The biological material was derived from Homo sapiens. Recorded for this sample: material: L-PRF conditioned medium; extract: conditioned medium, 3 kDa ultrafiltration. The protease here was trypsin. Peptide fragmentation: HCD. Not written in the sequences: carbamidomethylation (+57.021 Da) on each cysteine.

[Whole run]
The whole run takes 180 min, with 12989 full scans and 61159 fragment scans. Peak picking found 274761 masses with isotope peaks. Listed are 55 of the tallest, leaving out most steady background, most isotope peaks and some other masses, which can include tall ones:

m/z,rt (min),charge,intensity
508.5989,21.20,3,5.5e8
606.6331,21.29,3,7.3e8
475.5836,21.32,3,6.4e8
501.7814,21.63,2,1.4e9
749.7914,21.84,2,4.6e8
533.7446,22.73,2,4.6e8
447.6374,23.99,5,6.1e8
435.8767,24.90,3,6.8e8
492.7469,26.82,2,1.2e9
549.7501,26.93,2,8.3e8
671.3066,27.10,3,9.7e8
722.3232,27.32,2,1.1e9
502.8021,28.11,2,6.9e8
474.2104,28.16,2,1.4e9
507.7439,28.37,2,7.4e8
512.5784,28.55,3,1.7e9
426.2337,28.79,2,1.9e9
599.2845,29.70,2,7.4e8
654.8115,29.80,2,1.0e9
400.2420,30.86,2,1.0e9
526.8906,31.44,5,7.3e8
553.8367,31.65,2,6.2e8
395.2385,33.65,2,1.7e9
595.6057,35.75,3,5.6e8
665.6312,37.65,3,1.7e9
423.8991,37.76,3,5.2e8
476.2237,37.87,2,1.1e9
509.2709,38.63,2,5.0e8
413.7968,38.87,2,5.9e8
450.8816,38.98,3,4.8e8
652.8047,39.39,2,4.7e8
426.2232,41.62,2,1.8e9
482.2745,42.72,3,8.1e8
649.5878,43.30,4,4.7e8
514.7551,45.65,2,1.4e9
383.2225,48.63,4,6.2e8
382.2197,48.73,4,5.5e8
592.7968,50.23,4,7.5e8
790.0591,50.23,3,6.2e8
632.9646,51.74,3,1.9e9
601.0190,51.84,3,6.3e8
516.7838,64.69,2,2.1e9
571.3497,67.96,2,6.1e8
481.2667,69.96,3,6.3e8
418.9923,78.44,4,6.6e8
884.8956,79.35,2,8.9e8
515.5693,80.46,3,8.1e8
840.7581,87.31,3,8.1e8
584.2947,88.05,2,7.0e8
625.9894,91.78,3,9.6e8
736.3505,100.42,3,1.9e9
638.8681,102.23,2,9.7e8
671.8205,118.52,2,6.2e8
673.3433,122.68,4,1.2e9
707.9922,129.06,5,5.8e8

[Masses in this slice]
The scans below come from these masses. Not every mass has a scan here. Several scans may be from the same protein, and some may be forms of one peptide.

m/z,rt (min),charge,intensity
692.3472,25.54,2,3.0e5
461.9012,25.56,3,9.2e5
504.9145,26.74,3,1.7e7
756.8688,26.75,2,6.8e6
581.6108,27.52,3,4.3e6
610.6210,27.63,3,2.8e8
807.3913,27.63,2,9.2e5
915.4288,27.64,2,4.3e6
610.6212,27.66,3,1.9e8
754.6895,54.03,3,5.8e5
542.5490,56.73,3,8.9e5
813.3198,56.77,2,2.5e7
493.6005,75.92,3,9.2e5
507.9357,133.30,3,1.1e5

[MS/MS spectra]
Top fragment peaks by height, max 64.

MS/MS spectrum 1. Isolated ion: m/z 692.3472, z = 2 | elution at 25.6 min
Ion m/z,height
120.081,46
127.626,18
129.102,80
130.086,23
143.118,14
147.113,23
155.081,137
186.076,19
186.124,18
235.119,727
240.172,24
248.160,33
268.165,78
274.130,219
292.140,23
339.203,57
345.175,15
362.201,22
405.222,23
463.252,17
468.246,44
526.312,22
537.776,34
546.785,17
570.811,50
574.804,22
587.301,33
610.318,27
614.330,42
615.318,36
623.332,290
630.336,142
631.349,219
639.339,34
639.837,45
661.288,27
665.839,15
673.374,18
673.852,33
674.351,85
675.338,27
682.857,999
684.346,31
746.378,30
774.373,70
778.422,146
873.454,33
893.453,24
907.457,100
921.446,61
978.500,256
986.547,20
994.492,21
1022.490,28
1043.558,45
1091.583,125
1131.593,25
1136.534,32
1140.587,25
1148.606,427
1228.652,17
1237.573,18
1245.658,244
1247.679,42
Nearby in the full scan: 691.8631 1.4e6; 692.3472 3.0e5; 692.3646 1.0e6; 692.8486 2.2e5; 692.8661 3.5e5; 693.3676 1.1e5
Annotation: y1 +K = 147.113, y2 +T = 248.160, y3 +N = 362.201, y4 +T = 463.252, y5 +F = 610.318, b7 = 661.288, b8 +I = 774.373, b9 +F = 921.446, b10 +T = 1022.490, b11 +N = 1136.534, b12 +T = 1237.573, y1-H2O = 129.102, y1-NH3 = 130.086, y3-NH3 = 345.175, a8 = 746.378, a10 = 994.492, immonium F = 120.081
Proposed sequence: SRGSESGIFTNTK
Confidence in the match: strong
Protein: Fibrinogen alpha chain (FGA, P02671)

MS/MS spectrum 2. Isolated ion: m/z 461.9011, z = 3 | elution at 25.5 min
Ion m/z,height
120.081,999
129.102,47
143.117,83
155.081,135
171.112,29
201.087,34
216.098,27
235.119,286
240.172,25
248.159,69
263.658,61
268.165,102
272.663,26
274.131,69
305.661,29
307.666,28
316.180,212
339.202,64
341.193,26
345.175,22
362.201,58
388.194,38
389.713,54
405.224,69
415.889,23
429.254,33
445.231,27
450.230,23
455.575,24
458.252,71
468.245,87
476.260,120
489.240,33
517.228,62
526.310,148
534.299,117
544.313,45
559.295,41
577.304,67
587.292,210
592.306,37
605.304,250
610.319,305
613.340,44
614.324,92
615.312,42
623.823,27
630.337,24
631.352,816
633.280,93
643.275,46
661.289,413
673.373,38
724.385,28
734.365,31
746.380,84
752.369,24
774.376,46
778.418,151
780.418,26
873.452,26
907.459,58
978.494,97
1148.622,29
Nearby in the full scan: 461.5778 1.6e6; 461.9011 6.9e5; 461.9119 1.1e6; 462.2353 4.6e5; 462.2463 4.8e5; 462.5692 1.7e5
The same neutral mass as scan 1, at another charge and at about the same time. Recurring here: that scan's b7, b8, y2, y3 and y5.
Annotation: y2 +TK = 248.159, y3 +N = 362.201, y5 +FT = 610.319, y5 2+ = 305.661, y7 +GI = 780.418, b4 = 388.194, b5 +E = 517.228, b7 +SG = 661.289, b8 +I = 774.376, y1-H2O = 129.102, y3-NH3 = 345.175, y4-H2O = 445.231, y5-H2O = 592.306, y9-H2O = 978.494, b7-H2O = 643.275, a5 = 489.240, a8 = 746.380, immonium F = 120.081
Proposed sequence: SRGSESGIFTNTK
Confidence in the match: very strong
Protein: Fibrinogen alpha chain (FGA, P02671)

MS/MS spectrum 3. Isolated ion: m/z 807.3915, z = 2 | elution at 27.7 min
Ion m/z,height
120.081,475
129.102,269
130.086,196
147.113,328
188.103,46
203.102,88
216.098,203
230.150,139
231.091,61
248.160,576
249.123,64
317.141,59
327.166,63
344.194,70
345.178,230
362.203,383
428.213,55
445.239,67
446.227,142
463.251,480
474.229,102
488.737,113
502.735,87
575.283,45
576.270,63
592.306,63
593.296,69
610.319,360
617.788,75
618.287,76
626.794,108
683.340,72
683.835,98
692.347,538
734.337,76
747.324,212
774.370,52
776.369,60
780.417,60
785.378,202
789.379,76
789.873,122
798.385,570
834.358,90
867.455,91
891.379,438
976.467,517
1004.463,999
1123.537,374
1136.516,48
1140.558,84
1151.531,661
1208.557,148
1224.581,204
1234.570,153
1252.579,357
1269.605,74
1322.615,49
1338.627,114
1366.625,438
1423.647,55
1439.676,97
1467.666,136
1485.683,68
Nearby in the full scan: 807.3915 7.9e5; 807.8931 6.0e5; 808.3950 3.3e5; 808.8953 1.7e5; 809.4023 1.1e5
Against scan 2, this peptide measures about 230.09 Da heavier. The peaks in common include that scan's y2, y3, y5 and y7. Shifted by that mass: that scan's b4 to 618.287 (b6 here), b5 to 747.324 (b7 here), b7 to 891.379 (b9 here), b8 to 1004.463 (b10 here).
Annotation: y1 +K = 147.113, y2 +T = 248.160, y3 +N = 362.203, y4 +T = 463.251, y5 +F = 610.319, y7 +GI = 780.417, y8 +S = 867.455, y11 +GSE = 1140.558, y13 2+ +SR = 692.347, b4 = 474.229, b6 +GS = 618.287, b7 +E = 747.324, b8 +S = 834.358, b9 +G = 891.379, b10 +I = 1004.463, b10 2+ = 502.735, b11 +F = 1151.531, b11 2+ = 576.270, b12 +T = 1252.579, b12 2+ = 626.794, b13 +N = 1366.625, b14 +T = 1467.666, b14 2+ = 734.337, y1-H2O = 129.102, y1-NH3 = 130.086, y2-H2O = 230.150, y3-H2O = 344.194, y3-NH3 = 345.178, y4-H2O = 445.239, y4-NH3 = 446.227, y5-H2O = 592.306, y5-NH3 = 593.296, y13-H2O 2+ = 683.340, y13-NH3 2+ = 683.835, b12-H2O = 1234.570, b12-H2O 2+ = 617.788, a2 = 203.102, a10 = 976.467, a11 = 1123.537, a12 = 1224.581, a13 = 1338.627, a14 = 1439.676, precursor-H2O 2+ = 798.385, internal-TN-CO = 188.103, internal-TN = 216.098, internal-FT = 249.123, immonium F = 120.081
Proposed sequence: TESRGSESGIFTNTK
Confidence in the match: very strong
Protein: Fibrinogen alpha chain (FGA, P02671)

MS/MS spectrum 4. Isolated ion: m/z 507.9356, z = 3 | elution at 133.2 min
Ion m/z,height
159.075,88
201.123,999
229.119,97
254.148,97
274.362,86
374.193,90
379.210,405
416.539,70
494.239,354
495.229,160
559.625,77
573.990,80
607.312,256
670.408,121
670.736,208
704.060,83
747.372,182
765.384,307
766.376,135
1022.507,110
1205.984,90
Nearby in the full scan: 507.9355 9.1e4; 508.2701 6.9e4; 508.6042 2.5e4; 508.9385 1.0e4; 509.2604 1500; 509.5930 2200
Annotation: y3 +GFR = 379.210, y4 +D = 494.239, y5 +L = 607.312, y7 +GT = 765.384, y10 +SGI = 1022.507, b2 +DL = 229.119, y7-H2O = 747.372, y7-H2O 2+ = 374.193, a2 = 201.123, internal-GT = 159.075
Proposed sequence: DLGTLSGIGTLDGFR
Confidence in the match: strong
Protein: Fibrinogen alpha chain (FGA, P02671)

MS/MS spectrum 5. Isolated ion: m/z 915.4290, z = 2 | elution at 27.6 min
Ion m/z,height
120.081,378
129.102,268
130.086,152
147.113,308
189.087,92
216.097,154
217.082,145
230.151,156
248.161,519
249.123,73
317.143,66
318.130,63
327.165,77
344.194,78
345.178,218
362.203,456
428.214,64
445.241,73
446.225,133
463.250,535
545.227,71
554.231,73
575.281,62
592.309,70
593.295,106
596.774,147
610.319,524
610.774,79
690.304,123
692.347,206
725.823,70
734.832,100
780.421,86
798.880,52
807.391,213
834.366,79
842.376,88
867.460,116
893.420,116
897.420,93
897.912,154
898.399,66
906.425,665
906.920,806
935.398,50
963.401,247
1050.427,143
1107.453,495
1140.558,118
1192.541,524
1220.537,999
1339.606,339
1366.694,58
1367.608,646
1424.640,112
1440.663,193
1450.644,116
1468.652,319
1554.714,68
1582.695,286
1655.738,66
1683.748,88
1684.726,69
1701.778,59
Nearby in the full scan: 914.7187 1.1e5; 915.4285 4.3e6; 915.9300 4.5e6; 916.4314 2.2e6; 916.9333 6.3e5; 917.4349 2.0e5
Against scan 3, the neutral mass is about 216.08 Da heavier. The two peak together, so the shorter may have broken off the longer in the ion source. Recurring here: scan 3's y2, y3, y4, y5, y7, y8, y11 and y13 2+. Shifted by that mass: scan 3's b4 to 690.304 (b6 here), b6 to 834.366 (b8 here), b7 to 963.401 (b9 here), b8 to 1050.427 (b10 here), b9 to 1107.453 (b11 here).
Annotation: y1 +K = 147.113, y2 +T = 248.161, y3 +N = 362.203, y4 +T = 463.250, y5 +F = 610.319, y7 +GI = 780.421, y8 +S = 867.460, y11 +GSE = 1140.558, y13 2+ +SR = 692.347, y15 2+ +TE = 807.391, b2 +SE = 217.082, b3 +T = 318.130, b6 +ESR = 690.304, b8 +GS = 834.366, b9 +E = 963.401, b10 +S = 1050.427, b11 +G = 1107.453, b11 2+ = 554.231, b12 +I = 1220.537, b12 2+ = 610.774, b13 +F = 1367.608, b14 +T = 1468.652, b14 2+ = 734.832, b15 +N = 1582.695, b16 +T = 1683.748, b16 2+ = 842.376, y1-H2O = 129.102, y1-NH3 = 130.086, y2-H2O = 230.151, y3-H2O = 344.194, y3-NH3 = 345.178, y4-H2O = 445.241, y4-NH3 = 446.225, y5-H2O = 592.309, y5-NH3 = 593.295, y15-NH3 2+ = 798.880, b11-H2O 2+ = 545.227, b14-H2O = 1450.644, b14-H2O 2+ = 725.823, a2 = 189.087, a12 = 1192.541, a13 = 1339.606, a14 = 1440.663, precursor-H2O 2+ = 906.425, precursor-NH3 2+ = 906.920, internal-TN = 216.097, internal-FT = 249.123, internal-TNT = 317.143, immonium F = 120.081
Proposed sequence: SETESRGSESGIFTNTK
Confidence in the match: very strong
Protein: Fibrinogen alpha chain (FGA, P02671)

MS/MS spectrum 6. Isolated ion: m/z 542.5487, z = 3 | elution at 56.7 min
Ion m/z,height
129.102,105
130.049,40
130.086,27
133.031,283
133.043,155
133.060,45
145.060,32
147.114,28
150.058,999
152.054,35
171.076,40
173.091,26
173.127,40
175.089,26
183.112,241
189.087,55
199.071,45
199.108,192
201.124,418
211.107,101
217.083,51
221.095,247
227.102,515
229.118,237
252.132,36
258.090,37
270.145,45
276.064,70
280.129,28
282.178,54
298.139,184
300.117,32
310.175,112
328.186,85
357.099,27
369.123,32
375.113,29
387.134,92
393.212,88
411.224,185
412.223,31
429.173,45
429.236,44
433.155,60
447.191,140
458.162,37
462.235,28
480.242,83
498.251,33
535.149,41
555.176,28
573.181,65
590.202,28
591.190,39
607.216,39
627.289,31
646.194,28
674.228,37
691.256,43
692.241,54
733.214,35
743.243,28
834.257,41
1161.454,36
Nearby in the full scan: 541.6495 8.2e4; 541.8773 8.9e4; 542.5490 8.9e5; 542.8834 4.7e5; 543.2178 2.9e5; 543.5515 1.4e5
Annotation: y1 +M = 150.058, y2 +A = 221.095, y4 +PE = 447.191, y5 +C = 607.216, b2 +EV = 229.118, b3 +V = 328.186, b4 +T = 429.236, b2-H2O = 211.107, b3-H2O = 310.175, b4-H2O = 411.224, b5-H2O = 498.251, a2 = 201.124, internal-GS = 145.060, internal-TS-H2O = 171.076, internal-TS = 189.087, internal-SE-H2O = 199.071, internal-PE-CO = 199.108, internal-SE = 217.083, internal-PE = 227.102, internal-CP = 258.090, internal-DC = 276.064, internal-PEA-H2O = 280.129, internal-PEA = 298.139, internal-CPE-H2O = 369.123, internal-DGSD = 375.113, internal-CPE = 387.134, internal-TSED = 433.155, immonium C(cam) = 133.043
Proposed sequence: EVVTSEDGSDCPEAM
Confidence in the match: very strong
Protein: Fibrinogen alpha chain (FGA, P02671)

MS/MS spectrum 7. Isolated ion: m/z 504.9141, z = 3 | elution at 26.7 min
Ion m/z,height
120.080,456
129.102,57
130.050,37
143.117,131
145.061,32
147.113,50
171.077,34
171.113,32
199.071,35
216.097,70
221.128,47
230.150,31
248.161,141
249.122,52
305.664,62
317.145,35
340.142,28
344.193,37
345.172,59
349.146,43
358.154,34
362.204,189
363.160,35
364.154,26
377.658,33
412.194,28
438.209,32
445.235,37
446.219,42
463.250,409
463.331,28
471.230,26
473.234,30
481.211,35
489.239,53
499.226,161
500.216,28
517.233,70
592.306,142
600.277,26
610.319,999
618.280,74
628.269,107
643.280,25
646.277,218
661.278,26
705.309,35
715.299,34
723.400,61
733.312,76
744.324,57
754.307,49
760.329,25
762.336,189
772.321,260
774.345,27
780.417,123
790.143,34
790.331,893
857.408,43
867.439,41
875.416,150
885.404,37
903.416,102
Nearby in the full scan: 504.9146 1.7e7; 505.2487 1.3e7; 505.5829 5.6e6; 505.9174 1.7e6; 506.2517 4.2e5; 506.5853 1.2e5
Compared with scan 3, this peptide measures about 101.05 Da lighter. Recurring here: that scan's y1, y2, y3, y4, y5 and y7. Moved by the same mass: that scan's b6 to 517.233 (b5 here), b7 to 646.277 (b6 here), b8 to 733.312 (b7 here), b9 to 790.331 (b8 here), b10 to 903.416 (b9 here).
Annotation: y1 +K = 147.113, y2 +T = 248.161, y3 +N = 362.204, y4 +T = 463.250, y5 +F = 610.319, y5 2+ = 305.664, y6 +I = 723.400, y7 +G = 780.417, b5 = 517.233, b6 +E = 646.277, b7 +S = 733.312, b8 +G = 790.331, b9 +I = 903.416, y1-H2O = 129.102, y2-H2O = 230.150, y3-H2O = 344.193, y3-NH3 = 345.172, y4-H2O = 445.235, y4-NH3 = 446.219, y5-H2O = 592.306, b2-H2O = 199.071, b4-H2O = 412.194, b5-H2O = 499.226, b5-NH3 = 500.216, b6-H2O = 628.269, b7-H2O = 715.299, b7-H2O 2+ = 358.154, b8-H2O = 772.321, b9-H2O = 885.404, a5 = 489.239, a6 = 618.280, a8 = 762.336, a9 = 875.416, internal-GI-CO = 143.117, internal-GS = 145.061, internal-GI = 171.113, internal-TN = 216.097, internal-FT-CO = 221.128, internal-FT = 249.122, internal-TNT = 317.145, immonium F = 120.080
Proposed sequence: ESRGSESGIFTNTK
Confidence in the match: very strong
Protein: Fibrinogen alpha chain (FGA, P02671)

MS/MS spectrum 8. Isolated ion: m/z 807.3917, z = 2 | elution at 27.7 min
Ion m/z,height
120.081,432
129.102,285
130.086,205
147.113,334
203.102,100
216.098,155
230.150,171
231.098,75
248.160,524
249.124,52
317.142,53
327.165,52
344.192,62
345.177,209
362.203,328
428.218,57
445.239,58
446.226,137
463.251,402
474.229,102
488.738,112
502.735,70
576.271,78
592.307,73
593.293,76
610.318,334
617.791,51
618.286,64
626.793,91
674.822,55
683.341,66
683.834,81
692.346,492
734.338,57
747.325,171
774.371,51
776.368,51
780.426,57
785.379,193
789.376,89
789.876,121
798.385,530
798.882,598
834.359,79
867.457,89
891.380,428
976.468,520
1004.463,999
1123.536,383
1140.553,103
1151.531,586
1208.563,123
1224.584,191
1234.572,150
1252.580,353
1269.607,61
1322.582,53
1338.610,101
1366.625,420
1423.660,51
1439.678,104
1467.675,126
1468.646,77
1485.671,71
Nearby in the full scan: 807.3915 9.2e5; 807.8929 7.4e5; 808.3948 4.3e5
Same precursor as scan 3 and at about the same time. The peaks in common include scan 3's y2, y3, y4, y5, y7, y8, y11 and y13 2+.
Annotation: y1 +K = 147.113, y2 +T = 248.160, y3 +N = 362.203, y4 +T = 463.251, y5 +F = 610.318, y7 +GI = 780.426, y8 +S = 867.457, y11 +GSE = 1140.553, y13 2+ +SR = 692.346, b2 +TE = 231.098, b4 +SR = 474.229, b6 +GS = 618.286, b7 +E = 747.325, b8 +S = 834.359, b9 +G = 891.380, b10 +I = 1004.463, b10 2+ = 502.735, b11 +F = 1151.531, b11 2+ = 576.271, b12 +T = 1252.580, b12 2+ = 626.793, b13 +N = 1366.625, b14 +T = 1467.675, b14 2+ = 734.338, y1-H2O = 129.102, y1-NH3 = 130.086, y2-H2O = 230.150, y3-H2O = 344.192, y3-NH3 = 345.177, y4-H2O = 445.239, y4-NH3 = 446.226, y5-H2O = 592.307, y5-NH3 = 593.293, y11-NH3 = 1123.536, y13-H2O 2+ = 683.341, y13-NH3 2+ = 683.834, b12-H2O = 1234.572, b12-H2O 2+ = 617.791, a2 = 203.102, a10 = 976.468, a12 = 1224.584, a14 = 1439.678, precursor-H2O 2+ = 798.385, precursor-NH3 2+ = 798.882, internal-TN = 216.098, internal-FT = 249.124, immonium F = 120.081
Proposed sequence: TESRGSESGIFTNTK
Confidence in the match: very strong
Protein: Fibrinogen alpha chain (FGA, P02671)

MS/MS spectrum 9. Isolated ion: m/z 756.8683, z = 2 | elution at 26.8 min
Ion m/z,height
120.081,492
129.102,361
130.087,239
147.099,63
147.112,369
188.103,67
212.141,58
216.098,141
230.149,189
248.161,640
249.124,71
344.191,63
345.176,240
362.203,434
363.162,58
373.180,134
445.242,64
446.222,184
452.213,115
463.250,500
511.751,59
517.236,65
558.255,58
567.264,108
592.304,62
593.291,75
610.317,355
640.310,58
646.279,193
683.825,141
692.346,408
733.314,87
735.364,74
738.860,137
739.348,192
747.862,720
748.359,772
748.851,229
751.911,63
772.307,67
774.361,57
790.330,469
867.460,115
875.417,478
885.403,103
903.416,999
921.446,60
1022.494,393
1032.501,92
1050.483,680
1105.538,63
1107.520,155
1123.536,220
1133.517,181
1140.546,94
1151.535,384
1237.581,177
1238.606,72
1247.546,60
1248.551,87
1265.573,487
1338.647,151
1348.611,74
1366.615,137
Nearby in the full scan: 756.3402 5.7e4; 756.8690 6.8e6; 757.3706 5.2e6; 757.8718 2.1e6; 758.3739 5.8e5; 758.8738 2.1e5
Same neutral mass as scan 7, in a different charge state and at about the same time. Shared peaks include scan 7's b7, b8, b9, y1, y2, y3, y4 and y5.
Annotation: y1 +K = 147.112, y2 +T = 248.161, y3 +N = 362.203, y4 +T = 463.250, y5 +F = 610.317, y8 +SGI = 867.460, y11 +GSE = 1140.546, y13 2+ +SR = 692.346, b3 +ESR = 373.180, b5 +GS = 517.236, b6 +E = 646.279, b7 +S = 733.314, b8 +G = 790.330, b9 +I = 903.416, b9 2+ = 452.213, b10 +F = 1050.483, b11 +T = 1151.535, b12 +N = 1265.573, b13 +T = 1366.615, y1-H2O = 129.102, y1-NH3 = 130.087, y2-H2O = 230.149, y3-H2O = 344.191, y3-NH3 = 345.176, y4-H2O = 445.242, y4-NH3 = 446.222, y5-H2O = 592.304, y5-NH3 = 593.291, y11-NH3 = 1123.536, y12-NH3 2+ = 640.310, b9-H2O = 885.403, b11-H2O = 1133.517, b11-H2O 2+ = 567.264, b12-NH3 = 1248.551, b13-H2O = 1348.611, a9 = 875.417, a10 = 1022.494, a12 = 1237.581, precursor-H2O 2+ = 747.862, precursor-NH3 2+ = 748.359, internal-TN-CO = 188.103, internal-TN = 216.098, internal-FT = 249.124, immonium F = 120.081
Proposed sequence: ESRGSESGIFTNTK
Confidence in the match: very strong
Protein: Fibrinogen alpha chain (FGA, P02671)

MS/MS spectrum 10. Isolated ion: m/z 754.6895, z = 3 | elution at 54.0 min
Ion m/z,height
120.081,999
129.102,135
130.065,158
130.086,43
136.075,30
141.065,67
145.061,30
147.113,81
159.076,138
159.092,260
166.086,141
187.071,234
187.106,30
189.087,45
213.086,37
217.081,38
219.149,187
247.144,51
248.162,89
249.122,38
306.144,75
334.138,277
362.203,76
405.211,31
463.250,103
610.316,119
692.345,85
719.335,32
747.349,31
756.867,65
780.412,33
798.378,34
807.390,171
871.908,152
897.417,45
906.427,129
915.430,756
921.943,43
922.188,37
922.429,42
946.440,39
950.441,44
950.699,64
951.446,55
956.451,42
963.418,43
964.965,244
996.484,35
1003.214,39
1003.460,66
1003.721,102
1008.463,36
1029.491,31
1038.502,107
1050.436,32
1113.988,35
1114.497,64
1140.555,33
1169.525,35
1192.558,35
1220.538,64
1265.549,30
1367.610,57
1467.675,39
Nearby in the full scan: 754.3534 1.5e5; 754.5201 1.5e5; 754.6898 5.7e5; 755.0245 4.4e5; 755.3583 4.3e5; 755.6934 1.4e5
Compared with scan 5, the neutral mass is about 432.20 Da heavier. The peaks in common include that scan's y2, y3, y4, y5, y7, y11, y13 2+ and y15 2+.
Annotation: y1 +K = 147.113, y2 +T = 248.162, y3 +N = 362.203, y4 +T = 463.250, y5 +F = 610.316, y7 +GI = 780.412, y9 +ES = 996.484, y11 +GS = 1140.555, y13 2+ +SR = 692.345, y14 2+ +E = 756.867, y15 2+ +T = 807.390, y16 2+ +E = 871.908, y17 2+ +S = 915.430, y18 2+ +V = 964.965, y19 2+ +F = 1038.502, b2 +GE = 187.071, b3 +F = 334.138, y1-H2O = 129.102, y1-NH3 = 130.086, y15-H2O 2+ = 798.378, y17-H2O 2+ = 906.427, y18-NH3 2+ = 956.451, y19-H2O 2+ = 1029.491, a2 = 159.076, a3 = 306.144, internal-GS = 145.061, internal-VS = 187.106, internal-SE-CO = 189.087, internal-SE = 217.081, internal-FV-CO = 219.149, internal-FV = 247.144, internal-FT = 249.122, internal-SGIF = 405.211, immonium F = 120.081
Proposed sequence: GEFVSETESRGSESGIFTNTK
Confidence in the match: very strong
Protein: Fibrinogen alpha chain (FGA, P02671)

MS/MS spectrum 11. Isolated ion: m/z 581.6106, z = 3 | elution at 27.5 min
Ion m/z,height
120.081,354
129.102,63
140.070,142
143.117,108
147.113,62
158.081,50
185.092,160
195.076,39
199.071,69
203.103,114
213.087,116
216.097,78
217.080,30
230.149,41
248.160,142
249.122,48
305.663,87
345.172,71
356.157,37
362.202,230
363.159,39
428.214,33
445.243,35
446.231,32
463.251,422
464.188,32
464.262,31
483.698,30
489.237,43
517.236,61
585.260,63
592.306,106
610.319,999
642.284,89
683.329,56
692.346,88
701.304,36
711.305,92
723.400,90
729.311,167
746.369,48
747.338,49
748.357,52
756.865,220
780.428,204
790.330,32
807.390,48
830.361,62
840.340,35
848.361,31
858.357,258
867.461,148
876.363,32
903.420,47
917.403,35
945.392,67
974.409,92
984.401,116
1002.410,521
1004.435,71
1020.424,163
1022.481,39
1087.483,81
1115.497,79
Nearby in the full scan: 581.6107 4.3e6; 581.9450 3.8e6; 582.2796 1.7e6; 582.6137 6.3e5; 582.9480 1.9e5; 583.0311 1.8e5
Against scan 5, the neutral mass is about 87.03 Da lighter. Recurring here: that scan's y2, y3, y4, y5, y7, y8, y13 2+ and y15 2+. Moved by the same mass: that scan's b9 to 876.363 (b8 here), b11 to 1020.424 (b10 here).
Annotation: y1 +K = 147.113, y2 +T = 248.160, y3 +N = 362.202, y4 +T = 463.251, y5 +F = 610.319, y5 2+ = 305.663, y6 +I = 723.400, y7 +G = 780.428, y8 +S = 867.461, y13 2+ = 692.346, y14 2+ +E = 756.865, y15 2+ +T = 807.390, b8 = 876.363, b10 +SG = 1020.424, y1-H2O = 129.102, y2-H2O = 230.149, y3-NH3 = 345.172, y4-H2O = 445.243, y4-NH3 = 446.231, y5-H2O = 592.306, y14-NH3 2+ = 748.357, b2-H2O = 213.087, b5-H2O = 585.260, b6-H2O = 642.284, b7-H2O = 729.311, b8-H2O = 858.357, b9-H2O = 945.392, b10-H2O = 1002.410, b11-H2O = 1115.497, a2 = 203.103, internal-ES-H2O = 199.071, internal-TN = 216.097, internal-ES = 217.080, internal-FT = 249.122, immonium F = 120.081
Proposed sequence: ETESRGSESGIFTNTK
Confidence in the match: very strong
Protein: Fibrinogen alpha chain (FGA, P02671)

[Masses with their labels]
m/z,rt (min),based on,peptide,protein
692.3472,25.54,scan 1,SRGSESGIFTNTK,FGA
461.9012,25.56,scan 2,SRGSESGIFTNTK,FGA
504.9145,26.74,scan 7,ESRGSESGIFTNTK,FGA
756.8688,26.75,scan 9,ESRGSESGIFTNTK,FGA
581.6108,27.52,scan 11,ETESRGSESGIFTNTK,FGA
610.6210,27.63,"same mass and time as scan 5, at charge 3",SETESRGSESGIFTNTK,FGA
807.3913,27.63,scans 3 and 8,TESRGSESGIFTNTK,FGA
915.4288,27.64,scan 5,SETESRGSESGIFTNTK,FGA
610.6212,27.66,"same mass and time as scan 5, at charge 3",SETESRGSESGIFTNTK,FGA
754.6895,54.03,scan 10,GEFVSETESRGSESGIFTNTK,FGA
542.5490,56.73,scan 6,EVVTSEDGSDCPEAM,FGA
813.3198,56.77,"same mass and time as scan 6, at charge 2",EVVTSEDGSDCPEAM,FGA
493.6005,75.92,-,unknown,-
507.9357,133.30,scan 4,DLGTLSGIGTLDGFR,FGA

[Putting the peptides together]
- Scans 1, 2, 3, 4, 5, 6, 7, 8, 9, 10 and 11: 8 peptides of Fibrinogen alpha chain (FGA, P02671). These scans cover residues 481-510 and 538-558 of its 866 residues.